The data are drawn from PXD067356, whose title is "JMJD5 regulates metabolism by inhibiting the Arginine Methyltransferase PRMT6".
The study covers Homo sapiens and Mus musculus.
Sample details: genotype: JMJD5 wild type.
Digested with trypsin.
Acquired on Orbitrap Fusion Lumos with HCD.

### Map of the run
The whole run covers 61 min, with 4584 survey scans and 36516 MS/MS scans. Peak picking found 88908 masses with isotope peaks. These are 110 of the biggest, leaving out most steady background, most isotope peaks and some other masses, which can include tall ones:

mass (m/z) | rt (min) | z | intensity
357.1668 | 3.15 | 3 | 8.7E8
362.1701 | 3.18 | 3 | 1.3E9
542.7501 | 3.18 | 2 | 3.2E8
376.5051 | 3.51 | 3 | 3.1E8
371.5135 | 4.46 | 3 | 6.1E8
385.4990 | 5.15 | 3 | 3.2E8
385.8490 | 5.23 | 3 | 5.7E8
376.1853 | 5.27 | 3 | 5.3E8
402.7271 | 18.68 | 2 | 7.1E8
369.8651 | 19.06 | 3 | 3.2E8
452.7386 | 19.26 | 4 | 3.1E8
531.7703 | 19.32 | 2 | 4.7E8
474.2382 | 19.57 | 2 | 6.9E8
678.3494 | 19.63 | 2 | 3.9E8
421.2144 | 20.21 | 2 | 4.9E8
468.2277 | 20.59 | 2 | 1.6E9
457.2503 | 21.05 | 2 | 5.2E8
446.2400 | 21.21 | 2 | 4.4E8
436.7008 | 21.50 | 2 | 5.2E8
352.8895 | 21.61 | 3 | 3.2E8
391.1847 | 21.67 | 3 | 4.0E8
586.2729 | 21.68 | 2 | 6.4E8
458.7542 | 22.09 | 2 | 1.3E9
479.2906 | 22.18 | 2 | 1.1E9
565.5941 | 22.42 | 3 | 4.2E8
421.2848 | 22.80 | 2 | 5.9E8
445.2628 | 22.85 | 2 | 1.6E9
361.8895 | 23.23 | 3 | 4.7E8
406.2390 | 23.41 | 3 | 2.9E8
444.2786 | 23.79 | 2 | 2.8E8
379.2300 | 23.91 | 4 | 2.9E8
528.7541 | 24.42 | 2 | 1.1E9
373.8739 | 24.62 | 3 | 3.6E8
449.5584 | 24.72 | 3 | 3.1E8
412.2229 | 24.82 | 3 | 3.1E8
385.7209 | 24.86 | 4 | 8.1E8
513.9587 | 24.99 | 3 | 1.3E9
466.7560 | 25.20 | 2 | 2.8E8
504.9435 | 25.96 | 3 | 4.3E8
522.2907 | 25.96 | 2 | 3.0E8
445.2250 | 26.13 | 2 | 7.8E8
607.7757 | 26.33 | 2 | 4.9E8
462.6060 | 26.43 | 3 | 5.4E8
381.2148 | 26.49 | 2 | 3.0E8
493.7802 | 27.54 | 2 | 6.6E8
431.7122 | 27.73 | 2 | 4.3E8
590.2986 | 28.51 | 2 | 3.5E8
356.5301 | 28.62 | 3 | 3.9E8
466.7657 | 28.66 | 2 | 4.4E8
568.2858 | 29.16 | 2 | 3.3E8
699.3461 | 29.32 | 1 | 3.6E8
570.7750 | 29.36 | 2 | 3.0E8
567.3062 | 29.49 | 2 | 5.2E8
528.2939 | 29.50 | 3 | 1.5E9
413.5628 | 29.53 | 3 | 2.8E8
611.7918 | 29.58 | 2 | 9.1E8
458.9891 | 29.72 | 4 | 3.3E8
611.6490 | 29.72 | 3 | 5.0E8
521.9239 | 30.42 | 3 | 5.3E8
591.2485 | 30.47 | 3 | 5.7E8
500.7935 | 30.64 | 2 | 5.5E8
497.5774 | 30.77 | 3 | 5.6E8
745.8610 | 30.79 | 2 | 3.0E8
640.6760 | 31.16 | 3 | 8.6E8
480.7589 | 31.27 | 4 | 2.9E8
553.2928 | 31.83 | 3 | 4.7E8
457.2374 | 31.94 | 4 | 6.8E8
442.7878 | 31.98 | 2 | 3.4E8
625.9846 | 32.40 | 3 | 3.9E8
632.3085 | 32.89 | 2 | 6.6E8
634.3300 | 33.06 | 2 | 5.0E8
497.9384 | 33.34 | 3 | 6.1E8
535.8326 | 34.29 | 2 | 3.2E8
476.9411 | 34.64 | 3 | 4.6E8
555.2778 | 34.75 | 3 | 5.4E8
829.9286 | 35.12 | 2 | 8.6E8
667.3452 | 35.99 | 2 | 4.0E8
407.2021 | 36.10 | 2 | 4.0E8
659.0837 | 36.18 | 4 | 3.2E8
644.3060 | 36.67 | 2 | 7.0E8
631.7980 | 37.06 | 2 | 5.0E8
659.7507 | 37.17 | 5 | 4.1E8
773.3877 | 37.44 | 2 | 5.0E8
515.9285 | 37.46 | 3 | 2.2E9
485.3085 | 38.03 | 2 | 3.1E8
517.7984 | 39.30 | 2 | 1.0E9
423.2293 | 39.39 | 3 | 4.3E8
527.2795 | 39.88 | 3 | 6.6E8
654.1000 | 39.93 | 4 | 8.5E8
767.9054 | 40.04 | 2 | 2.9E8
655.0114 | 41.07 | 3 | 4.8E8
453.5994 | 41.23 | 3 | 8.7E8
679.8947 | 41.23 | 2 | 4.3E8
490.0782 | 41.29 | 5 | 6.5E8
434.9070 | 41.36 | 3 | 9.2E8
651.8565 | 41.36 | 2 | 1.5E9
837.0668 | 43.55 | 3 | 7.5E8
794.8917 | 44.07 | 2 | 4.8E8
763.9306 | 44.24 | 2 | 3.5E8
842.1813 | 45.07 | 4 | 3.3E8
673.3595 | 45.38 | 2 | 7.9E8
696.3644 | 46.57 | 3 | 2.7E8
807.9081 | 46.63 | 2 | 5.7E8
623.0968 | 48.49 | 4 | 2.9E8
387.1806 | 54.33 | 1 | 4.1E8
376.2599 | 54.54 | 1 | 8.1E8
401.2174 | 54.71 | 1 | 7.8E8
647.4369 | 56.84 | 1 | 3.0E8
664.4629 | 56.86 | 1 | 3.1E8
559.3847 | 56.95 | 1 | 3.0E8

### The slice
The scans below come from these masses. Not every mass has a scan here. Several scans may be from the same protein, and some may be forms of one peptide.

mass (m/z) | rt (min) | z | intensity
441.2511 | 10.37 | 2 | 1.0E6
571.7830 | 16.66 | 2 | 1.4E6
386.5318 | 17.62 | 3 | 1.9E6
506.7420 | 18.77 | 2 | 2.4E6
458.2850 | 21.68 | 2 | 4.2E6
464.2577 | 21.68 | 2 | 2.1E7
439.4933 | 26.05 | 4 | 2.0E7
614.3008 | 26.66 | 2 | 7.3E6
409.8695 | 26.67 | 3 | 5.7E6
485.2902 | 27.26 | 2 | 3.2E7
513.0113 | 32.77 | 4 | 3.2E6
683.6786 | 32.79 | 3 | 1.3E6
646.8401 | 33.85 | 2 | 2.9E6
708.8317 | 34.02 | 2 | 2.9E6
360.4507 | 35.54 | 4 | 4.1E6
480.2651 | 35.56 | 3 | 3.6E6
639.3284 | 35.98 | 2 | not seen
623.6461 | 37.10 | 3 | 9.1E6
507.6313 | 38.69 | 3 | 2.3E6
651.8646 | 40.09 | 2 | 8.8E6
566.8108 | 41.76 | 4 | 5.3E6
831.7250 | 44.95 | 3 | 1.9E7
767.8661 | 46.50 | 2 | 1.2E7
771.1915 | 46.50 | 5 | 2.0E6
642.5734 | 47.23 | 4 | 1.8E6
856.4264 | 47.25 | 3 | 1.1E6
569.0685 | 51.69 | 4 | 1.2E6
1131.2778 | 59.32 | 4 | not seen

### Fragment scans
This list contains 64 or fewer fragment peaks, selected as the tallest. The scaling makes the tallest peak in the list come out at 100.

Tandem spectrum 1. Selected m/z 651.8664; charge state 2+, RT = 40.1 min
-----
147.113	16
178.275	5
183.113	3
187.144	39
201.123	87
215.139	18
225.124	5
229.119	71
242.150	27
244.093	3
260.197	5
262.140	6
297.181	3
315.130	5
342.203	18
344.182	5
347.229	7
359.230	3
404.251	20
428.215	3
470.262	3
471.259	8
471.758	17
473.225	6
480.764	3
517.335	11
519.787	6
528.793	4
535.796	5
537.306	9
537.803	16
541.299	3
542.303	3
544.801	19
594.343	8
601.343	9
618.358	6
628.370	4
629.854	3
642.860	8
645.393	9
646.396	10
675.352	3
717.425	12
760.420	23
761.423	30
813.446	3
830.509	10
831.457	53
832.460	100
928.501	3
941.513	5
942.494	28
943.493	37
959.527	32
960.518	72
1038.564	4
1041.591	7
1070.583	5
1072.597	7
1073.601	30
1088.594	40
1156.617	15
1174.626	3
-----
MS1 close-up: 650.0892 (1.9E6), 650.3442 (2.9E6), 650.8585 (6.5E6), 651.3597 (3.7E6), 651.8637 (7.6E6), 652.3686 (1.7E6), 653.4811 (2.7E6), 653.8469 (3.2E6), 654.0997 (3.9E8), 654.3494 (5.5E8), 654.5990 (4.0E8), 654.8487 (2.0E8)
Assignment: TLEEIVRSLDK [very high]
Protein: Type II inositol 1,4,5-trisphosphate 5-phosphatase (INPP5B, P32019)
Peaks accounted for:
m/z 147.11: y1
m/z 187.14: a2
m/z 215.14: b2
m/z 262.14: y2
m/z 344.18: b3
m/z 473.23: b4
m/z 535.80: y9-H2O^2
m/z 544.80: y9^2
m/z 601.34: y10^2
m/z 618.36: y5
m/z 642.86: precursor-H2O^2
m/z 717.43: y6
m/z 830.51: y7
m/z 1041.59: b9
m/z 1070.58: y9-H2O
m/z 1088.59: y9
m/z 1156.62: b10
Likely co-fragmented peptide: DLLQADQLGSLK [z=2] - b2 229.12, y2 260.20, b3 342.20, y3 347.23, y4 404.25, b4 470.26, y5 517.34, b5 541.30, y6 645.39, y7 760.42, y8 831.46, y10 1072.60

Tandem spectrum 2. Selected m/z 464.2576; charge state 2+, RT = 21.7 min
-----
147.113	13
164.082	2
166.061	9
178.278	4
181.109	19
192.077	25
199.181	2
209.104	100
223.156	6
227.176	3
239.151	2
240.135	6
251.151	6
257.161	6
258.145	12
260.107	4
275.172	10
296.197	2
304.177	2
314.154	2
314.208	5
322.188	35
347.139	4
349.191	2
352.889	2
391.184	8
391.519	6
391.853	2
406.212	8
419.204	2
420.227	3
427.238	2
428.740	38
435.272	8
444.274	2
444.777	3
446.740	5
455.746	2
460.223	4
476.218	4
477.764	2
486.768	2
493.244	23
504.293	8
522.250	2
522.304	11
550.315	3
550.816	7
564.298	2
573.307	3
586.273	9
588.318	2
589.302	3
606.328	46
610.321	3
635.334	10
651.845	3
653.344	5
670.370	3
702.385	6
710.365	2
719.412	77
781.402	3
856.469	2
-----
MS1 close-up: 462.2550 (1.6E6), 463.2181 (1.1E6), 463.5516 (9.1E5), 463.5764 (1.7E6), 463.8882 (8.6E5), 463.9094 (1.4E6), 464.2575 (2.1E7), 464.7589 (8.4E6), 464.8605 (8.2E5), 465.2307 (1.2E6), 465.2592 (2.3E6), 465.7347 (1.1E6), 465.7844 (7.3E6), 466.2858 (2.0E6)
Assignment: AHILSMQK [very high]
Protein: Type II inositol 1,4,5-trisphosphate 5-phosphatase (INPP5B, P32019)
Peaks accounted for:
m/z 147.11: y1
m/z 181.11: a2
m/z 199.18: internal-IL-CO
m/z 209.10: b2
m/z 223.16: internal-HI-CO
m/z 227.18: internal-IL
m/z 251.15: internal-HI
m/z 257.16: y2-H2O
m/z 258.15: y2-NH3
m/z 260.11: internal-MQ
m/z 275.17: y2
m/z 296.20: internal-ILS-H2O
m/z 304.18: b3-H2O
m/z 314.21: internal-ILS
m/z 322.19: b3
m/z 347.14: internal-SMQ
m/z 406.21: y3
m/z 420.23: y7-NH3^2
m/z 428.74: y7^2
m/z 435.27: b4
m/z 455.75: precursor-NH3^2
m/z 460.22: internal-LSMQ
m/z 476.22: y4-NH3
m/z 493.24: y4
m/z 504.29: b5-H2O
m/z 522.30: b5
m/z 588.32: y5-H2O
m/z 589.30: y5-NH3
m/z 606.33: y5
m/z 635.33: b6-H2O
m/z 653.34: b6
m/z 702.39: y6-NH3
m/z 719.41: y6
m/z 781.40: b7
m/z 856.47: y7

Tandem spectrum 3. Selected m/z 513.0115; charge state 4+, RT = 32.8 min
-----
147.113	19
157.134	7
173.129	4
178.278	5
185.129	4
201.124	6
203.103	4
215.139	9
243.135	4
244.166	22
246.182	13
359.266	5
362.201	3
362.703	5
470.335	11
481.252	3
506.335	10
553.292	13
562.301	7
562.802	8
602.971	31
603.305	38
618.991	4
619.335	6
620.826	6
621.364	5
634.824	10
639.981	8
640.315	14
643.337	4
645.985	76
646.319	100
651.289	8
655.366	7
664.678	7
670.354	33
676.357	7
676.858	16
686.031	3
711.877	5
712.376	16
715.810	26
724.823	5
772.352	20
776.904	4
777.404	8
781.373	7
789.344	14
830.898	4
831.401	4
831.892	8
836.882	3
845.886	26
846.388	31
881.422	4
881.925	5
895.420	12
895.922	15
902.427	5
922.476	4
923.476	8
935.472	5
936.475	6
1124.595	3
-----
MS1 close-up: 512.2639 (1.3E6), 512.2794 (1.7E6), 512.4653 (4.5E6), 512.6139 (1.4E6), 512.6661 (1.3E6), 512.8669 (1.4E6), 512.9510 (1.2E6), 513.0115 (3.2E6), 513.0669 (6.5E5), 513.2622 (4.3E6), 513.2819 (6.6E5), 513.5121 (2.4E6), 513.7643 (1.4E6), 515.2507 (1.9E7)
Assignment: IETRGTRYQYC(+57.02)DFLVK [very high]
Protein: Mediator of RNA polymerase II transcription subunit 20 (MED20, Q9H944)
Peaks accounted for:
m/z 147.11: y1
m/z 215.14: a2
m/z 243.14: b2
m/z 246.18: y2
m/z 359.27: y3
m/z 506.34: y4
m/z 553.29: b9^2
m/z 602.97: y14^3
m/z 603.31: y14^3+i
m/z 621.36: y5
m/z 634.82: b10^2
m/z 645.99: y15^3
m/z 646.32: y15^3+i
m/z 772.35: b12^2
m/z 836.88: b13-H2O^2
m/z 845.89: b13^2
m/z 846.39: b13^2+i
m/z 902.43: b14^2

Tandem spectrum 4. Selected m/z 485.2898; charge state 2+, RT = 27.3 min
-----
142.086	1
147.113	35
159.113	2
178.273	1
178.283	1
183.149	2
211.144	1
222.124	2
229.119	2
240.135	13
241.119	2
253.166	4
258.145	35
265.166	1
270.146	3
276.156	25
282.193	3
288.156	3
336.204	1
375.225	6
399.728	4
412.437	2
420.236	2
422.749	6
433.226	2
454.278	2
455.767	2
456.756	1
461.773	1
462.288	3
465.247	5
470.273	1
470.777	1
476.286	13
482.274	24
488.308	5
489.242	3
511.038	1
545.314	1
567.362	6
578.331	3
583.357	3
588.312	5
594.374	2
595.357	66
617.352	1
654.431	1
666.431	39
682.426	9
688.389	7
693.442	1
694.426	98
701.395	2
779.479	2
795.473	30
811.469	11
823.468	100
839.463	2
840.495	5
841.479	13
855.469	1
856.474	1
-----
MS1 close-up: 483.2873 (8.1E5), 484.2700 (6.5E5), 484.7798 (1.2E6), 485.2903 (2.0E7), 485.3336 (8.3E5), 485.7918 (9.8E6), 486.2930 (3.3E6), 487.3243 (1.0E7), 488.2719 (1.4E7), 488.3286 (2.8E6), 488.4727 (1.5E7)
Assignment: unassigned

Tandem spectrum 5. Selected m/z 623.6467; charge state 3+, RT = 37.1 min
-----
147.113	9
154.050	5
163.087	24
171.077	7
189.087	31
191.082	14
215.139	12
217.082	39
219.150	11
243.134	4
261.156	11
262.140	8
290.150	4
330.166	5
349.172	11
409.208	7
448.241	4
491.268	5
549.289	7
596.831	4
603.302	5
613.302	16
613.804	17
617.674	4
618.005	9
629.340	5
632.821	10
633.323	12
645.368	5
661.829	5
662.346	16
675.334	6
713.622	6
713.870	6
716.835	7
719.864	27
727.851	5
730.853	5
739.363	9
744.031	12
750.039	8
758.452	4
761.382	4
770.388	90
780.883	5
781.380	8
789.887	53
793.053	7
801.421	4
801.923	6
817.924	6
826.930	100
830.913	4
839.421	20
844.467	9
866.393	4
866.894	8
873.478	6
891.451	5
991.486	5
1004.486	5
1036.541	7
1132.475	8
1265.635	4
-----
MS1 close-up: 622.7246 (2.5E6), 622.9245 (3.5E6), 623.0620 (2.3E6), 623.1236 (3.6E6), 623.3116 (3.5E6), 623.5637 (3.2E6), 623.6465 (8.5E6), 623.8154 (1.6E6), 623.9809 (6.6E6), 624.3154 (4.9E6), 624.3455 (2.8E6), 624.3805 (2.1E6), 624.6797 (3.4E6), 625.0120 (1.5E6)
Assignment: SEITDMVRSSTITVSDK [very high]
Protein: Type II inositol 1,4,5-trisphosphate 5-phosphatase (INPP5B, P32019)
Peaks accounted for:
m/z 147.11: y1
m/z 189.09: a2
m/z 215.14: internal-IT
m/z 217.08: b2
m/z 243.13: internal-EI
m/z 262.14: y2
m/z 330.17: b3
m/z 349.17: y3
m/z 448.24: y4
m/z 549.29: y5
m/z 596.83: y11^2
m/z 662.35: y12^2
m/z 719.86: y13^2
m/z 761.38: y14-H2O^2
m/z 770.39: y14^2
m/z 817.92: y15-H2O^2
m/z 826.93: y15^2
m/z 891.45: y16^2

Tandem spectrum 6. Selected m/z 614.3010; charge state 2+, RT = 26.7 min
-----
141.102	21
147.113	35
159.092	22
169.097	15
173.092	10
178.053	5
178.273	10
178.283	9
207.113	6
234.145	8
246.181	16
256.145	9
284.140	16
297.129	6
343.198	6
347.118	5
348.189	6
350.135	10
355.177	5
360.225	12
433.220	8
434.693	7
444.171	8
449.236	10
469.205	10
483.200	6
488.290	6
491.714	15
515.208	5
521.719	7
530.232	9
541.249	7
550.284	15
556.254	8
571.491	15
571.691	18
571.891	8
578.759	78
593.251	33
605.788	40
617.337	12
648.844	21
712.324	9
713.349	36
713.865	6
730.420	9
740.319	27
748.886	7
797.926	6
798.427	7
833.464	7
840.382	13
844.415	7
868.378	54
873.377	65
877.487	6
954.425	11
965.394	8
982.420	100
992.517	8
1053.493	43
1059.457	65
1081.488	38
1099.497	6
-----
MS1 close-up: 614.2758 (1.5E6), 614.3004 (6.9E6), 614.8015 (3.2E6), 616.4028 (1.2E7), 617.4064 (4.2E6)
Assignment: REFC(+57.02)FQNVK [very high]
Protein: Type II inositol 1,4,5-trisphosphate 5-phosphatase (INPP5B, P32019)
Peaks accounted for:
m/z 147.11: y1
m/z 246.18: y2
m/z 297.13: b4^2
m/z 343.20: y3-NH3
m/z 360.23: y3
m/z 433.22: b3
m/z 434.69: b6^2
m/z 483.20: b7-NH3^2
m/z 491.71: b7^2
m/z 541.25: b8^2
m/z 593.25: b4
m/z 605.79: precursor-NH3^2
m/z 712.32: a5
m/z 740.32: b5
m/z 840.38: a6
m/z 868.38: b6
m/z 954.43: a7
m/z 965.39: b7-NH3
m/z 982.42: b7
m/z 1053.49: a8
m/z 1081.49: b8

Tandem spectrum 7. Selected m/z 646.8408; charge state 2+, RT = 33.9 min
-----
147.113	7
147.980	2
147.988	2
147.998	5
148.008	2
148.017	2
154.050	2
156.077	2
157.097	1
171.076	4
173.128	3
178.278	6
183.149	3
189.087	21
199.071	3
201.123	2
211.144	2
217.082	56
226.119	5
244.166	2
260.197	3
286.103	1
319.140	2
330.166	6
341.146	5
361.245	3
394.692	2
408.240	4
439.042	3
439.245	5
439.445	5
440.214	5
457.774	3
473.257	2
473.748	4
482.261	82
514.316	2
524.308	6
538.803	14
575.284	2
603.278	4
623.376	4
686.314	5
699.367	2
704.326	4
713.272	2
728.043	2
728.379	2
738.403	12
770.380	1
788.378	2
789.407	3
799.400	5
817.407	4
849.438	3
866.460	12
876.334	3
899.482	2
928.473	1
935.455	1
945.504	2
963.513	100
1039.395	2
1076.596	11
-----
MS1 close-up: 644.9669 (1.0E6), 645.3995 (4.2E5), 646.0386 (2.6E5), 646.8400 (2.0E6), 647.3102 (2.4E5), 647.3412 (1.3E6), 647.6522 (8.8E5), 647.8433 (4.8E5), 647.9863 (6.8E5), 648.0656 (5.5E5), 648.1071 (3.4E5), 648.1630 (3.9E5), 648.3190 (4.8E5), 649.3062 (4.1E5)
Assignment: SELPQDVYTIK [very high]
Protein: Serine/threonine-protein phosphatase 2A 56 kDa regulatory subunit delta isoform (PPP2R5D, Q14738)
Peaks accounted for:
m/z 147.11: y1
m/z 183.15: internal-LP-CO
m/z 189.09: a2
m/z 199.07: b2-H2O
m/z 211.14: internal-LP
m/z 217.08: b2
m/z 226.12: internal-PQ
m/z 260.20: y2
m/z 330.17: b3
m/z 341.15: internal-PQD
m/z 361.25: y3
m/z 440.21: internal-PQDV
m/z 473.26: y8-H2O^2
m/z 473.75: y8-NH3^2
m/z 482.26: y8^2
m/z 524.31: y4
m/z 538.80: y9^2
m/z 603.28: internal-PQDVY
m/z 623.38: y5
m/z 704.33: internal-PQDVYT
m/z 738.40: y6
m/z 849.44: y7-NH3
m/z 866.46: y7
m/z 945.50: y8-H2O
m/z 963.51: y8
m/z 1076.60: y9

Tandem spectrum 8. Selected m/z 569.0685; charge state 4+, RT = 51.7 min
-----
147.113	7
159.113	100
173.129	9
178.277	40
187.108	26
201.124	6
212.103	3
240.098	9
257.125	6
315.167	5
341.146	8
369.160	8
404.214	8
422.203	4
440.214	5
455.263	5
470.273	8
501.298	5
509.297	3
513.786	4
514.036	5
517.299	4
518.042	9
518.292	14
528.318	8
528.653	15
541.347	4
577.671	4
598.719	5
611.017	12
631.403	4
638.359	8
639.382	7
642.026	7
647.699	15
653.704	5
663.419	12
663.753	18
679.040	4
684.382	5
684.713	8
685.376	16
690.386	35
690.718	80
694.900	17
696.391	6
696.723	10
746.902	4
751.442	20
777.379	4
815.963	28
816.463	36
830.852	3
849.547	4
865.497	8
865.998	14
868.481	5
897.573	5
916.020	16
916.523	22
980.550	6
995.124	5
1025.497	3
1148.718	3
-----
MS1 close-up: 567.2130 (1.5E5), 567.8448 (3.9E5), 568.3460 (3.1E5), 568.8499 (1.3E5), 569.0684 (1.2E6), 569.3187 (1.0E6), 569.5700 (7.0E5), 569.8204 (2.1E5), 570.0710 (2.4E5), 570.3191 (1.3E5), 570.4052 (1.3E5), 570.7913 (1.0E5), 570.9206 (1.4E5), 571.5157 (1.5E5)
Assignment: SVQQTVELLTRKLEMLGAEK [very high]
Protein: Mediator of RNA polymerase II transcription subunit 20 (MED20, Q9H944)
Peaks accounted for:
m/z 147.11: y1
m/z 159.11: a2
m/z 187.11: b2
m/z 315.17: b3
m/z 404.21: y4
m/z 501.30: y13^3
m/z 517.30: y5
m/z 611.02: y16^3
m/z 638.36: y11^2
m/z 653.70: y17^3
m/z 694.90: y12^2
m/z 696.39: y18^3
m/z 696.72: y18^3+i
m/z 751.44: y13^2
m/z 777.38: y7
m/z 815.96: y14^2
m/z 816.46: y14^2+i
m/z 865.50: y15^2
m/z 866.00: y15^2+i
m/z 916.02: y16^2
m/z 916.52: y16^2+i
m/z 980.55: b9-H2O

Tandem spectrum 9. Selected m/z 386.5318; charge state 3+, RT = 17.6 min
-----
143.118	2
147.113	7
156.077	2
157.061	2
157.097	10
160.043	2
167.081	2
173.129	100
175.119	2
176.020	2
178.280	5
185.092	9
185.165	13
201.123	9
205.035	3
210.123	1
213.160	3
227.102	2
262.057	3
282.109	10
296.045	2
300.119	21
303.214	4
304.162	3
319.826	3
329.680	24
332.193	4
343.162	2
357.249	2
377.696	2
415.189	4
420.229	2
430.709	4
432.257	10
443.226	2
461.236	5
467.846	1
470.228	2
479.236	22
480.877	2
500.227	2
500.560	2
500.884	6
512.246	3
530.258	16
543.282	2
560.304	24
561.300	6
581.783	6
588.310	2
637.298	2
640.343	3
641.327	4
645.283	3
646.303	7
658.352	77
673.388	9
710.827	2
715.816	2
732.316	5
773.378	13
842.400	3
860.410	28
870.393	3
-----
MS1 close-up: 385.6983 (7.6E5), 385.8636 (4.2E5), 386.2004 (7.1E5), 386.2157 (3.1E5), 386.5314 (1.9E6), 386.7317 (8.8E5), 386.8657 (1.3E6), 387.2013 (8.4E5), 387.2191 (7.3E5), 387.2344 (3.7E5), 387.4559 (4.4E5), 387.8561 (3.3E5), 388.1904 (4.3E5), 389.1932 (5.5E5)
Assignment: SIPSDPEERK [very high]
Protein: Chromodomain-helicase-DNA-binding protein 1 (CHD1, O14646)
Peaks accounted for:
m/z 147.11: y1
m/z 157.10: internal-PS-CO
m/z 167.08: internal-PS-H2O
m/z 173.13: a2
m/z 185.09: internal-PS
m/z 201.12: b2
m/z 227.10: internal-PE
m/z 282.11: internal-PSD-H2O
m/z 300.12: internal-PSD
m/z 303.21: y2
m/z 319.83: y8^3
m/z 329.68: y5^2
m/z 430.71: y7^2
m/z 432.26: y3
m/z 470.23: y8-H2O^2
m/z 479.24: y8^2
m/z 512.25: internal-PEER
m/z 561.30: y4
m/z 640.34: y5-H2O
m/z 641.33: y5-NH3
m/z 658.35: y5
m/z 773.38: y6
m/z 842.40: y7-H2O
m/z 860.41: y7

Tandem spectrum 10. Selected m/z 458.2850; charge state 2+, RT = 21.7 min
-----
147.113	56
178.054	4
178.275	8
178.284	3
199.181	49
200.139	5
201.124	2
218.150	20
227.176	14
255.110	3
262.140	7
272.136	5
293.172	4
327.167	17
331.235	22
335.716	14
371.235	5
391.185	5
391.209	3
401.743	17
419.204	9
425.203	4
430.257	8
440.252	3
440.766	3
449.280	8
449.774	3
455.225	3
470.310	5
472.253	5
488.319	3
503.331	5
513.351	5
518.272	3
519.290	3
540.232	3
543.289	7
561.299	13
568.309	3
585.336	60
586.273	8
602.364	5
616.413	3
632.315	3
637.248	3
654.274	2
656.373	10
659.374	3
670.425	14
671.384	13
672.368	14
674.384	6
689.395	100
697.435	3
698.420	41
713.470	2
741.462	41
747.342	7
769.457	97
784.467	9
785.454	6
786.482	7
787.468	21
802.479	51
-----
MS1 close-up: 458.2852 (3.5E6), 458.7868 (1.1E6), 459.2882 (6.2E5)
Assignment: LLSRDLAK [very high]
Protein: Chromodomain-helicase-DNA-binding protein 1 (CHD1, O14646)
Peaks accounted for:
m/z 147.11: y1
m/z 199.18: a2
m/z 200.14: y2-H2O
m/z 201.12: y2-NH3
m/z 218.15: y2
m/z 227.18: b2
m/z 272.14: internal-RD
m/z 293.17: b5^2
m/z 331.24: y3
m/z 401.74: y7^2
m/z 449.28: precursor-H2O^2
m/z 449.77: precursor-NH3^2
m/z 470.31: b4
m/z 472.25: internal-LSRD
m/z 568.31: b5-NH3
m/z 585.34: b5
m/z 602.36: y5
m/z 670.43: a6
m/z 671.38: y6-H2O
m/z 672.37: y6-NH3
m/z 689.40: y6
m/z 698.42: b6
m/z 741.46: a7
m/z 769.46: b7
m/z 784.47: y7-H2O
m/z 785.45: y7-NH3
m/z 802.48: y7

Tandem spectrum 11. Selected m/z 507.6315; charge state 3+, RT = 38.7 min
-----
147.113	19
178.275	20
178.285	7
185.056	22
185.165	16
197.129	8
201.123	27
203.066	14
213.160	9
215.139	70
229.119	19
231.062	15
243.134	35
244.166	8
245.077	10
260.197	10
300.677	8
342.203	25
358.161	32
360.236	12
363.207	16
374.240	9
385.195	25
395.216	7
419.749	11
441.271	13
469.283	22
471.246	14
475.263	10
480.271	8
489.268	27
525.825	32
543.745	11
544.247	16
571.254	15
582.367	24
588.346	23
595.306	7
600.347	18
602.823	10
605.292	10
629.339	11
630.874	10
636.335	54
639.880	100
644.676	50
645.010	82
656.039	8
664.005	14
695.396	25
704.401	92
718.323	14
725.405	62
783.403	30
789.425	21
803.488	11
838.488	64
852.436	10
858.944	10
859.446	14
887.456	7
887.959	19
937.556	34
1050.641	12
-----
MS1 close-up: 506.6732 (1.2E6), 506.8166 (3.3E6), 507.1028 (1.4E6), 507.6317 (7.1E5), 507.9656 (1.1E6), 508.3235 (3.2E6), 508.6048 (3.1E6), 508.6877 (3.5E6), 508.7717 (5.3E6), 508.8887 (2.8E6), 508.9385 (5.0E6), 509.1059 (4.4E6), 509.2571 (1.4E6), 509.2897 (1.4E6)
Assignment: IEDILVLHLDRGK [very high]
Protein: Type II inositol 1,4,5-trisphosphate 5-phosphatase (INPP5B, P32019) (or a close relative)
Peaks accounted for:
m/z 147.11: y1
m/z 185.17: internal-LV-CO
m/z 201.12: internal-DI-CO
m/z 213.16: internal-LV
m/z 215.14: a2
m/z 229.12: internal-DI
m/z 243.13: b2
m/z 245.08: internal-ED
m/z 342.20: internal-DIL
m/z 358.16: b3
m/z 360.24: y3
m/z 363.21: y6^2
m/z 419.75: y7^2
m/z 441.27: internal-DILV
m/z 469.28: y8^2
m/z 471.25: b4
m/z 475.26: y4
m/z 525.83: y9^2
m/z 582.37: y10^2
m/z 588.35: y5
m/z 630.87: y11-H2O^2
m/z 639.88: y11^2
m/z 695.40: y12-H2O^2
m/z 704.40: y12^2
m/z 725.41: y6
m/z 838.49: y7
m/z 937.56: y8
m/z 1050.64: y9

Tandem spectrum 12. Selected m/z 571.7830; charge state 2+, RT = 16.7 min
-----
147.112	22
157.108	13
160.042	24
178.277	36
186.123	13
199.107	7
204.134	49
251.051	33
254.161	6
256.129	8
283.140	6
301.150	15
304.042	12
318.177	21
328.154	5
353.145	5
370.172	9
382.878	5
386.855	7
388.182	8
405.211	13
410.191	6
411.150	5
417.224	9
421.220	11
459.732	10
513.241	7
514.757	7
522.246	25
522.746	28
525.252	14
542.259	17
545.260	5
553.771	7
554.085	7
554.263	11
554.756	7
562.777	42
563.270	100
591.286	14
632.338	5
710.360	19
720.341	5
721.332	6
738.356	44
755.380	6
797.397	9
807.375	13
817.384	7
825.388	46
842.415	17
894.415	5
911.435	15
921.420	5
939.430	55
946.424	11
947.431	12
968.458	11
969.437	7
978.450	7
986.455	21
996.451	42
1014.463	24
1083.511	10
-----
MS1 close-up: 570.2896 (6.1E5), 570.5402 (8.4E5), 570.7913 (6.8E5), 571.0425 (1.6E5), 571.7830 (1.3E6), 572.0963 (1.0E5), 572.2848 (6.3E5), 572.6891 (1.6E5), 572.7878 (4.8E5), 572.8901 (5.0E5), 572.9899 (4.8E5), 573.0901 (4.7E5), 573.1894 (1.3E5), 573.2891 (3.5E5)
Assignment: RPYSSFSNGK [very high]
Protein: Chromodomain-helicase-DNA-binding protein 1 (CHD1, O14646)
Peaks accounted for:
m/z 147.11: y1
m/z 186.12: y2-H2O
m/z 204.13: y2
m/z 254.16: b2
m/z 301.15: y3-NH3
m/z 318.18: y3
m/z 388.18: y4-NH3
m/z 405.21: y4
m/z 417.22: b3
m/z 562.78: precursor-H2O^2
m/z 563.27: precursor-NH3^2
m/z 591.29: b5
m/z 710.36: a6
m/z 720.34: b6-H2O
m/z 721.33: b6-NH3
m/z 738.36: b6
m/z 797.40: a7
m/z 807.38: b7-H2O
m/z 825.39: b7
m/z 911.44: a8
m/z 921.42: b8-H2O
m/z 939.43: b8
m/z 968.46: a9
m/z 969.44: y9-NH3
m/z 978.45: b9-H2O
m/z 986.46: y9
m/z 996.45: b9

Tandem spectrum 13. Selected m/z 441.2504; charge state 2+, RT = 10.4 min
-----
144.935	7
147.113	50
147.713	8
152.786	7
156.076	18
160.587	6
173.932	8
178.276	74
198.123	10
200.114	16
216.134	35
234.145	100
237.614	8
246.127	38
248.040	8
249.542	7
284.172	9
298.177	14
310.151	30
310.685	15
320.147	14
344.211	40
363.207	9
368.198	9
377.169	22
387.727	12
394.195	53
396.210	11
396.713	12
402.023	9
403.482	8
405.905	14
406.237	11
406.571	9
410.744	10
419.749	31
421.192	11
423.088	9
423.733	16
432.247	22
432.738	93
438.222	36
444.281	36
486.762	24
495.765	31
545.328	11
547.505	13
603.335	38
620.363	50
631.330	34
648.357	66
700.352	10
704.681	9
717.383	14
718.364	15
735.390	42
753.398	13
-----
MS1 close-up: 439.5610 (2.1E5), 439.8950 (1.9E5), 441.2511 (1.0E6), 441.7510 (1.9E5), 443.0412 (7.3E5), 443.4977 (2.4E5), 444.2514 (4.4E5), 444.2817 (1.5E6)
Assignment: (+43.01)-RHTPLSK [high]
Protein: Small ubiquitin-related modifier 3 (SUMO3, P55854) (or a close relative)
Peaks accounted for:
m/z 147.11: y1
m/z 200.11: b1
m/z 216.13: y2-H2O
m/z 234.15: y2
m/z 298.18: internal-PLS
m/z 320.15: b2-NH3
m/z 368.20: b6^2
m/z 421.19: b3-NH3
m/z 432.25: precursor-H2O^2
m/z 432.74: precursor-NH3^2
m/z 438.22: b3
m/z 444.28: y4
m/z 545.33: y5
m/z 620.36: a5
m/z 631.33: b5-NH3
m/z 648.36: b5
m/z 717.38: b6-H2O
m/z 718.36: b6-NH3
m/z 735.39: b6

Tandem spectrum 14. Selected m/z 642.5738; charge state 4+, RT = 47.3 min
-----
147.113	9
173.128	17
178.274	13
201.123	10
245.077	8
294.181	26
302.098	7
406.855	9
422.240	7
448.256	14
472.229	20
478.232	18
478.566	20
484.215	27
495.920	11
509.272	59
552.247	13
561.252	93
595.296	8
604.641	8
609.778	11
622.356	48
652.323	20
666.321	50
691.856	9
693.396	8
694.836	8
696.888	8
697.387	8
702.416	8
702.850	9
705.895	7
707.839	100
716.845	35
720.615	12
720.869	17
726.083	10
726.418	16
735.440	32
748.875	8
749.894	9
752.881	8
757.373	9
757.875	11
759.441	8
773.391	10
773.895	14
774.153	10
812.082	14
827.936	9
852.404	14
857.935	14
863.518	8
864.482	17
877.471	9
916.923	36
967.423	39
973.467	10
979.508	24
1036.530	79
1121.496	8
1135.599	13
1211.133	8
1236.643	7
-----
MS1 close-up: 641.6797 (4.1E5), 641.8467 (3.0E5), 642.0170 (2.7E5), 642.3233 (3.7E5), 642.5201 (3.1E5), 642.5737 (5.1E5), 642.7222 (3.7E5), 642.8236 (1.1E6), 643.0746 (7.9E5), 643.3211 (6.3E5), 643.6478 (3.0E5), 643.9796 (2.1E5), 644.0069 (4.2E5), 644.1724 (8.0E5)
Assignment: RAETHENEPGPLTVGDELLSQFK [very high]
Protein: Chromodomain-helicase-DNA-binding protein 1 (CHD1, O14646)
Peaks accounted for:
m/z 147.11: y1
m/z 173.13: internal-TV-CO
m/z 201.12: internal-TV
m/z 245.08: internal-DE
m/z 294.18: y2
m/z 302.10: internal-GDE
m/z 406.86: b11^3
m/z 422.24: y3
m/z 478.23: b13^3
m/z 478.57: b13^3+i
m/z 484.22: b8^2
m/z 509.27: y4
m/z 552.25: b10-H2O^2
m/z 561.25: b10^2
m/z 595.30: b5
m/z 609.78: b11^2
m/z 622.36: y5
m/z 666.32: b12^2
m/z 707.84: b13-H2O^2
m/z 716.85: b13^2
m/z 735.44: y6
m/z 757.37: b14-H2O^2
m/z 757.88: b14-H2O^2+i
m/z 852.40: b16^2
m/z 864.48: y7
m/z 916.92: b17^2
m/z 967.42: b8
m/z 973.47: b18^2
m/z 979.51: y8
m/z 1036.53: y9
m/z 1121.50: b10
m/z 1135.60: y10
m/z 1236.64: y11

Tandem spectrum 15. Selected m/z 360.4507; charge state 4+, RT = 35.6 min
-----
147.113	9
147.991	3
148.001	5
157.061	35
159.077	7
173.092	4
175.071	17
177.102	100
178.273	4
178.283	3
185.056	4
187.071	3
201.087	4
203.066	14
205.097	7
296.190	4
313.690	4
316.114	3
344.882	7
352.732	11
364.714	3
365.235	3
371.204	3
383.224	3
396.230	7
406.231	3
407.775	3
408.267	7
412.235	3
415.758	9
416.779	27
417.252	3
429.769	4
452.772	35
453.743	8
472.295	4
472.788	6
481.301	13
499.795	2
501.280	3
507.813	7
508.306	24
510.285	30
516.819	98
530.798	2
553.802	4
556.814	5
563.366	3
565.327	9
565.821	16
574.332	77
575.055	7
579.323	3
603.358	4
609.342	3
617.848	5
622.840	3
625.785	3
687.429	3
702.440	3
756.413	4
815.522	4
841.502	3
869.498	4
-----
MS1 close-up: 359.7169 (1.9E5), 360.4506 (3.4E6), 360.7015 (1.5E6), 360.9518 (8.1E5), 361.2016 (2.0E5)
Assignment: GFSDAEIRRFIK [very high]
Protein: Chromodomain-helicase-DNA-binding protein 1 (CHD1, O14646)
Peaks accounted for:
m/z 147.11: y1
m/z 159.08: internal-DA-CO
m/z 173.09: internal-AE-CO
m/z 175.07: internal-SD-CO
m/z 177.10: a2
m/z 185.06: internal-SD-H2O
m/z 187.07: internal-DA
m/z 201.09: internal-AE
m/z 203.07: internal-SD
m/z 205.10: b2
m/z 316.11: internal-DAE
m/z 344.88: y8^3
m/z 383.22: y9^3
m/z 408.27: y6-NH3^2
m/z 412.24: y10^3
m/z 416.78: y6^2
m/z 472.30: y7-H2O^2
m/z 472.79: y7-NH3^2
m/z 481.30: y7^2
m/z 507.81: y8-H2O^2
m/z 508.31: y8-NH3^2
m/z 516.82: y8^2
m/z 563.37: y4
m/z 565.33: y9-H2O^2
m/z 565.82: y9-NH3^2
m/z 574.33: y9^2
m/z 609.34: y10-NH3^2
m/z 617.85: y10^2
m/z 702.44: y5-NH3
m/z 815.52: y6-NH3

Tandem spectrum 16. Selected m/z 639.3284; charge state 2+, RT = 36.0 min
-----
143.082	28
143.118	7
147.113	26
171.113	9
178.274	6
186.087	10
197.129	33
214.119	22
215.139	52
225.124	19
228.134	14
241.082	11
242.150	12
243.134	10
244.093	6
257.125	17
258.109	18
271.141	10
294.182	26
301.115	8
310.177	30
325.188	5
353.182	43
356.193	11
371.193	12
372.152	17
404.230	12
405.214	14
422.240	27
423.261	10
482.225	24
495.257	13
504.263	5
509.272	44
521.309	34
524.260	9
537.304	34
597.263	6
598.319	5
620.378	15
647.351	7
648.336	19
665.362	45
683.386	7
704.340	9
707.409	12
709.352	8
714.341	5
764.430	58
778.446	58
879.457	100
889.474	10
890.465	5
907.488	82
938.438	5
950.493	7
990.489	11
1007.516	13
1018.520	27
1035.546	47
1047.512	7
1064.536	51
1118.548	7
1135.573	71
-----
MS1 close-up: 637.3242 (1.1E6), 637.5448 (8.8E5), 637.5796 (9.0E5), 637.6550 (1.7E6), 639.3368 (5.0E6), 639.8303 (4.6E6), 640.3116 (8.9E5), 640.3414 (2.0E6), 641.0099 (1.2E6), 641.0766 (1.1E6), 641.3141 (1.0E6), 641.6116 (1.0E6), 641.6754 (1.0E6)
Assignment: (+43.01)-VAGQDGSVVQFK [high]
Protein: Small ubiquitin-related modifier 3 (SUMO3, P55854) (or a close relative)
Peaks accounted for:
m/z 143.08: b1
m/z 147.11: y1
m/z 186.09: internal-GQ
m/z 214.12: b2
m/z 228.13: internal-VQ
m/z 244.09: internal-QD
m/z 257.13: internal-AGQ
m/z 271.14: b3
m/z 294.18: y2
m/z 301.12: internal-GQD
m/z 372.15: internal-AGQD
m/z 404.23: y3-H2O
m/z 405.21: y3-NH3
m/z 422.24: y3
m/z 495.26: y9-H2O^2
m/z 504.26: y9^2
m/z 521.31: y4
m/z 524.26: y10-NH3^2
m/z 620.38: y5
m/z 707.41: y6
m/z 764.43: y7
m/z 879.46: y8
m/z 990.49: y9-NH3
m/z 1007.52: y9
m/z 1047.51: y10-NH3
m/z 1064.54: y10
m/z 1118.55: y11-NH3
m/z 1135.57: y11

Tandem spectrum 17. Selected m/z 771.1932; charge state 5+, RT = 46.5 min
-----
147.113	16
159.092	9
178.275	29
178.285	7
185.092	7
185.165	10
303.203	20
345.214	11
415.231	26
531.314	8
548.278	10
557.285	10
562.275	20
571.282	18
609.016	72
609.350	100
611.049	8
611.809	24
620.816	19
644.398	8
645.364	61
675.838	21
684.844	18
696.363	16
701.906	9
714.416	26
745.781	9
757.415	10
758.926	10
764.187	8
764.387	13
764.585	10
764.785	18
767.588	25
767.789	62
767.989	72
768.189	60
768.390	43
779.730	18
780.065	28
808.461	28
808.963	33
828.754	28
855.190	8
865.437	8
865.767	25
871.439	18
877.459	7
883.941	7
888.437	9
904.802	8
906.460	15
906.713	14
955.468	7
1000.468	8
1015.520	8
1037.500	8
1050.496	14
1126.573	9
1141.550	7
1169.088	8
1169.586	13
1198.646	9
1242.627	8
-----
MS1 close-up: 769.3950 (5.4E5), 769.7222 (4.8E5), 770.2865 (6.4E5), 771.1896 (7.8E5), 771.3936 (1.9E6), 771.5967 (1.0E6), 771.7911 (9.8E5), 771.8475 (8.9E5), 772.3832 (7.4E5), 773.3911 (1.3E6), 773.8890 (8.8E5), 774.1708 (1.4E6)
Assignment: ETGFHRGLGWVQFSSEEGLRNALQQENHIIDGVK [high]
Protein: SRA stem-loop-interacting RNA-binding protein, mitochondrial (SLIRP, Q9GZT3)
Peaks accounted for:
m/z 147.11: y1
m/z 159.09: imm(W)
m/z 303.20: y3
m/z 531.31: y5
m/z 562.28: b10-H2O^2
m/z 571.28: b10^2
m/z 611.81: b11-H2O^2
m/z 620.82: b11^2
m/z 644.40: y6
m/z 675.84: b12-H2O^2
m/z 684.84: b12^2
m/z 767.59: precursor-H2O^5
m/z 767.79: precursor-NH3^5
m/z 767.99: precursor-NH3^5+i
m/z 768.19: precursor-NH3^5+2i
m/z 768.39: precursor-NH3^5+3i
m/z 779.73: y21^3
m/z 780.07: y21^3+i
m/z 828.75: y22^3
m/z 871.44: y23^3
m/z 955.47: b9
m/z 1050.50: b19-H2O^2
m/z 1141.55: b10
m/z 1169.09: y21^2
m/z 1169.59: y21^2+i
m/z 1242.63: y22^2

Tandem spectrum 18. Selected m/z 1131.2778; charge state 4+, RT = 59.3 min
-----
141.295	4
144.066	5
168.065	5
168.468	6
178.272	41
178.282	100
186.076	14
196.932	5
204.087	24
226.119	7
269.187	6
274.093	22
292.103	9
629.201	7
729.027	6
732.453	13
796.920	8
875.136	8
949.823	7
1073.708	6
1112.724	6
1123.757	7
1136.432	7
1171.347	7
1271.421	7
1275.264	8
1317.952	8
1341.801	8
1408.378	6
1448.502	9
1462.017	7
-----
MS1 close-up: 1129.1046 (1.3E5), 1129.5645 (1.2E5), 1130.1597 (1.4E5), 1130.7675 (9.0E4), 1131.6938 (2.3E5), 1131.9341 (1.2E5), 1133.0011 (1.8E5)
Assignment: not identified

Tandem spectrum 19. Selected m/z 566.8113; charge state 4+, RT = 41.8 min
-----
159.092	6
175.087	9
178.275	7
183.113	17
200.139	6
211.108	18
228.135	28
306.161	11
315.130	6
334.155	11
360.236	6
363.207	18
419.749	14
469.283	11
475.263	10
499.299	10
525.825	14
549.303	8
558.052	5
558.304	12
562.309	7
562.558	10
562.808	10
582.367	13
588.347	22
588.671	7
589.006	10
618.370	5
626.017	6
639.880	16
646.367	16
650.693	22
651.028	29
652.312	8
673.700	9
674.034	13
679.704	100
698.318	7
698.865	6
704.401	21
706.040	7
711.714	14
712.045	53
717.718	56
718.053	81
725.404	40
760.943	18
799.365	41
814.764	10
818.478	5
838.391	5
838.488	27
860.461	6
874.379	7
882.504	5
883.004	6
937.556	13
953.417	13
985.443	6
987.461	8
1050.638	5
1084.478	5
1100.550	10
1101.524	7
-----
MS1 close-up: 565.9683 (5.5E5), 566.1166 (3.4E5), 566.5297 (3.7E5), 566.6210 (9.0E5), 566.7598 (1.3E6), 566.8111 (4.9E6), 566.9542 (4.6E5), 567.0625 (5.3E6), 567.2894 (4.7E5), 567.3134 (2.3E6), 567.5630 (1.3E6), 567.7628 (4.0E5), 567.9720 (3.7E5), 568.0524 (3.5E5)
Against scan 11, the neutral mass is about 743.34 Da heavier. Recurring here: that scan's y7^2, y8, y8^2, y9, y9^2, y10^2, y11^2 and y12^2.
Assignment: LNSGEDKIEDILVLHLDRGK [very high]
Protein: Type II inositol 1,4,5-trisphosphate 5-phosphatase (INPP5B, P32019) (or a close relative)
Peaks accounted for:
m/z 159.09: y4^3
m/z 200.14: a2
m/z 211.11: b2-NH3
m/z 228.14: b2
m/z 360.24: y3
m/z 363.21: y6^2
m/z 419.75: y7^2
m/z 469.28: y8^2
m/z 475.26: y4
m/z 525.83: y9^2
m/z 562.31: precursor-H2O^4
m/z 562.56: precursor-NH3^4
m/z 562.81: precursor-NH3^4+i
m/z 582.37: y10^2
m/z 588.35: y5
m/z 588.67: y15^3
m/z 589.01: y15^3+i
m/z 639.88: y11^2
m/z 650.69: y17^3
m/z 651.03: y17^3+i
m/z 679.70: y18^3
m/z 704.40: y12^2
m/z 717.72: y19^3
m/z 718.05: y19^3+i
m/z 725.40: y6
m/z 760.94: y13^2
m/z 838.49: y7
m/z 882.50: y15^2
m/z 883.00: y15^2+i
m/z 937.56: y8
m/z 1050.64: y9
m/z 1084.48: b10-NH3

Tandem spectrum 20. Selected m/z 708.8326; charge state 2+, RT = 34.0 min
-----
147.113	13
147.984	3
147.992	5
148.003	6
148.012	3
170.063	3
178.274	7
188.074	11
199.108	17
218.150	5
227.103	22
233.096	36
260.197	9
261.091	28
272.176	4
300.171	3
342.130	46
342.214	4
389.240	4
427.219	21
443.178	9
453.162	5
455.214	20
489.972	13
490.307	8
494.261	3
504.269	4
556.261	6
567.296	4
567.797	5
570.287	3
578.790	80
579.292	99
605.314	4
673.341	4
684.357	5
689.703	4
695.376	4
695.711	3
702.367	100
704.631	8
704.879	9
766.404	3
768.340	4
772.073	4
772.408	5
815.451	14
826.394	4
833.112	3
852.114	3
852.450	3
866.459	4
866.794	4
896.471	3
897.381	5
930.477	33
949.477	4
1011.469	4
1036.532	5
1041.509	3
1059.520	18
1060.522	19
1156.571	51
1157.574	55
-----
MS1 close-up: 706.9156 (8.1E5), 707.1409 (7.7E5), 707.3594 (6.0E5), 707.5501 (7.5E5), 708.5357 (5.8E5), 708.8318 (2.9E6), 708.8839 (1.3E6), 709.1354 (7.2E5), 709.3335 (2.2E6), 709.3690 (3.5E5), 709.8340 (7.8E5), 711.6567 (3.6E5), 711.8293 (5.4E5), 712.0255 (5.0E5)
Assignment: MEPEDIPTDELK [very high]
Protein: Zinc finger and BTB domain-containing protein 1 (ZBTB1, Q9Y2K1)
Peaks accounted for:
m/z 147.11: y1
m/z 199.11: internal-PT
m/z 227.10: internal-EP
m/z 233.10: a2
m/z 260.20: y2
m/z 261.09: b2
m/z 342.13: internal-PED
m/z 389.24: y3
m/z 427.22: internal-DIPT
m/z 443.18: internal-PTDE
m/z 455.21: internal-PEDI
m/z 504.27: y4
m/z 556.26: internal-PTDEL
m/z 578.79: y10^2
m/z 579.29: y10^2+i
m/z 605.31: y5
m/z 684.36: y6-H2O
m/z 702.37: y6
m/z 815.45: y7
m/z 930.48: y8
m/z 1041.51: y9-H2O
m/z 1059.52: y9
m/z 1060.52: y9+i
m/z 1156.57: y10
m/z 1157.57: y10+i

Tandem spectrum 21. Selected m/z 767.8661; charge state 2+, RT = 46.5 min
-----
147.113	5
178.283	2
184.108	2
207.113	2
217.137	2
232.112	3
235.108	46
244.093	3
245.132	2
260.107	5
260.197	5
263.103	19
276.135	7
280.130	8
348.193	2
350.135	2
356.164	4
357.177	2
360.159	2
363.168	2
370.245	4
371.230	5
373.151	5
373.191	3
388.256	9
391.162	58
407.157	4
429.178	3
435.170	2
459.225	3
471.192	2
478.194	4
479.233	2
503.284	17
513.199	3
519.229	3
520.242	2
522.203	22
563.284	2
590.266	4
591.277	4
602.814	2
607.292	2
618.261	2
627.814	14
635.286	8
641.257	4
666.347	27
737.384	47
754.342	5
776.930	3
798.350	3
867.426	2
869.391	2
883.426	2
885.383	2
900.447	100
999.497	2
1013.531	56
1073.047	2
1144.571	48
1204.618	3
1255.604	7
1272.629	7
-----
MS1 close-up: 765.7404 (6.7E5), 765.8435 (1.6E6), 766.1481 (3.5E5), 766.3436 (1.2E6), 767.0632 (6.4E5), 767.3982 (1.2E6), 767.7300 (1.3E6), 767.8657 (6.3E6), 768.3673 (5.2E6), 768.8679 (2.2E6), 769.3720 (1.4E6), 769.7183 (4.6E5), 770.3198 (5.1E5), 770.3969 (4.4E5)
Assignment: DFQMLYAYDQLK [very high]
Protein: Type II inositol 1,4,5-trisphosphate 5-phosphatase (INPP5B, P32019)
Peaks accounted for:
m/z 147.11: y1
m/z 217.14: internal-ML-CO
m/z 232.11: internal-QM-CO
m/z 235.11: a2
m/z 244.09: internal-DQ
m/z 245.13: internal-ML
m/z 260.11: internal-QM
m/z 260.20: y2
m/z 263.10: b2
m/z 276.14: internal-FQ
m/z 348.19: internal-LYA
m/z 350.14: internal-AYD
m/z 357.18: internal-DQL
m/z 363.17: a3
m/z 370.25: y3-H2O
m/z 371.23: y3-NH3
m/z 373.15: b3-H2O
m/z 373.19: internal-QML
m/z 388.26: y3
m/z 391.16: b3
m/z 407.16: internal-YDQ
m/z 478.19: internal-AYDQ
m/z 479.23: internal-MLYA
m/z 503.28: y4
m/z 513.20: internal-YAYD
m/z 520.24: internal-YDQL
m/z 522.20: b4
m/z 607.29: a5
m/z 618.26: b5-NH3
m/z 627.81: y10-H2O^2
m/z 635.29: b5
m/z 666.35: y5
m/z 737.38: y6
m/z 798.35: b6
m/z 869.39: b7
m/z 883.43: y7-NH3
m/z 900.45: y7
m/z 1013.53: y8
m/z 1144.57: y9
m/z 1255.60: y10-NH3
m/z 1272.63: y10

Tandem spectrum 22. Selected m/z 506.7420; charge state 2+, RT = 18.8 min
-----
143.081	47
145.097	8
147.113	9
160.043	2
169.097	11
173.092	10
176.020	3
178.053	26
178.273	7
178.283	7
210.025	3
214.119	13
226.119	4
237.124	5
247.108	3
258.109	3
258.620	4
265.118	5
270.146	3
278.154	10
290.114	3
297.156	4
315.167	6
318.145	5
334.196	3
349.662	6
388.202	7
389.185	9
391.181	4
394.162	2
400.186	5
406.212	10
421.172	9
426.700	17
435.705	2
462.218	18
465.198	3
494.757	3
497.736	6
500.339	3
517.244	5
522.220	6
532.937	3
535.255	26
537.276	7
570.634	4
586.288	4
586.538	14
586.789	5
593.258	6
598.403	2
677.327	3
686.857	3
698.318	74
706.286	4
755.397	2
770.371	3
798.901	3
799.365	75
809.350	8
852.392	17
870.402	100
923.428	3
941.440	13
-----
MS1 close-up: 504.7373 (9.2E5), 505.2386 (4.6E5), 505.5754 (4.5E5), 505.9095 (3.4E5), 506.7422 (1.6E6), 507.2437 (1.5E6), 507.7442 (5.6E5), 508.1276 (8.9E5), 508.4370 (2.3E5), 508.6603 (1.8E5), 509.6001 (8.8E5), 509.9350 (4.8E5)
Assignment: AAATYEQMK [very high]
Protein: Dehydrogenase/reductase SDR family member 11 (DHRS11, Q6UWP2)
Peaks accounted for:
m/z 143.08: b2
m/z 145.10: internal-AT-CO
m/z 147.11: y1
m/z 173.09: internal-AT
m/z 214.12: b3
m/z 237.12: internal-TY-CO
m/z 247.11: internal-TY-H2O
m/z 258.11: internal-EQ
m/z 265.12: internal-TY
m/z 278.15: y2
m/z 297.16: b4-H2O
m/z 315.17: b4
m/z 349.66: y5^2
m/z 388.20: y3-H2O
m/z 389.19: y3-NH3
m/z 391.18: y6-H2O^2
m/z 394.16: internal-TYE
m/z 400.19: y6^2
m/z 406.21: y3
m/z 421.17: internal-YEQ
m/z 426.70: y7-H2O^2
m/z 435.71: y7^2
m/z 462.22: y8-H2O^2
m/z 465.20: internal-ATYE
m/z 497.74: precursor-H2O^2
m/z 517.24: y4-H2O
m/z 522.22: internal-TYEQ
m/z 535.26: y4
m/z 698.32: y5
m/z 799.37: y6
m/z 852.39: y7-H2O
m/z 870.40: y7
m/z 923.43: y8-H2O
m/z 941.44: y8

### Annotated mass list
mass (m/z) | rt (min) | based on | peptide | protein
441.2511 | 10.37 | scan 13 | (+43.01)-RHTPLSK | SUMO3 (or a close relative)
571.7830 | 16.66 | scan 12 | RPYSSFSNGK | CHD1
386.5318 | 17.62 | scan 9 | SIPSDPEERK | CHD1
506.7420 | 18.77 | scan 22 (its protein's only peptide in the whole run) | AAATYEQMK | DHRS11 (rests on one peptide)
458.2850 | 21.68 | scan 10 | LLSRDLAK | CHD1
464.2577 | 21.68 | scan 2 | AHILSMQK | INPP5B
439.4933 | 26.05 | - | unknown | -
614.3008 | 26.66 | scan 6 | REFC(+57.02)FQNVK | INPP5B
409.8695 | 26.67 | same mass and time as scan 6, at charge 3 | REFC(+57.02)FQNVK | INPP5B
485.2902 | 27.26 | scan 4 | unknown | -
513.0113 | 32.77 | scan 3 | IETRGTRYQYC(+57.02)DFLVK | MED20
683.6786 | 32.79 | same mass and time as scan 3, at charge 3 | IETRGTRYQYC(+57.02)DFLVK | MED20
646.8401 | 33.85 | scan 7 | SELPQDVYTIK | PPP2R5D
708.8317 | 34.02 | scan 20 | MEPEDIPTDELK | ZBTB1
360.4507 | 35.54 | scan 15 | GFSDAEIRRFIK | CHD1
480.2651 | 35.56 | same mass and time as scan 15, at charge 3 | GFSDAEIRRFIK | CHD1
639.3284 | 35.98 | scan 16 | (+43.01)-VAGQDGSVVQFK | SUMO3 (or a close relative)
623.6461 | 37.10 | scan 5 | SEITDMVRSSTITVSDK | INPP5B
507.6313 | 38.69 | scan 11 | IEDILVLHLDRGK | INPP5B (or a close relative)
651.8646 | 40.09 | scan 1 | TLEEIVRSLDK | INPP5B
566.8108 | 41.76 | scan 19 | LNSGEDKIEDILVLHLDRGK | INPP5B (or a close relative)
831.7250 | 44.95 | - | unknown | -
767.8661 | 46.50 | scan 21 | DFQMLYAYDQLK | INPP5B
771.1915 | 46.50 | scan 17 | ETGFHRGLGWVQFSSEEGLRNALQQENHIIDGVK | SLIRP
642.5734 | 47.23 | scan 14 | RAETHENEPGPLTVGDELLSQFK | CHD1
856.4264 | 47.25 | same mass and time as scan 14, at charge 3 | RAETHENEPGPLTVGDELLSQFK | CHD1
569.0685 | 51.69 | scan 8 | SVQQTVELLTRKLEMLGAEK | MED20
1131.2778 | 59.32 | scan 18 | unknown | -

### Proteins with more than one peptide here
- Scans 1, 2, 5, 6, 11, 19 and 21: 7 peptides of Type II inositol 1,4,5-trisphosphate 5-phosphatase (INPP5B, P32019). These scans cover residues 296-320, 548-559, 651-661, 675-683 and 750-769 of its 993 residues. 2 of the peptides could also come from a close relative.
- Scans 3 and 8: 2 peptides of Mediator of RNA polymerase II transcription subunit 20 (MED20, Q9H944). These scans cover residues 16-35 and 110-125 of its 212 residues.
- Scans 9, 10, 12, 14 and 15: 5 peptides of Chromodomain-helicase-DNA-binding protein 1 (CHD1, O14646). These scans cover residues 998-1020, 1125-1136, 1227-1236, 1312-1319 and 1574-1583 of its 1710 residues.
- Scans 13 and 16: 2 peptides of Small ubiquitin-related modifier 3 (SUMO3, P55854). These scans cover residues 21-32 and 35-41 of its 103 residues. Each could also come from a close relative.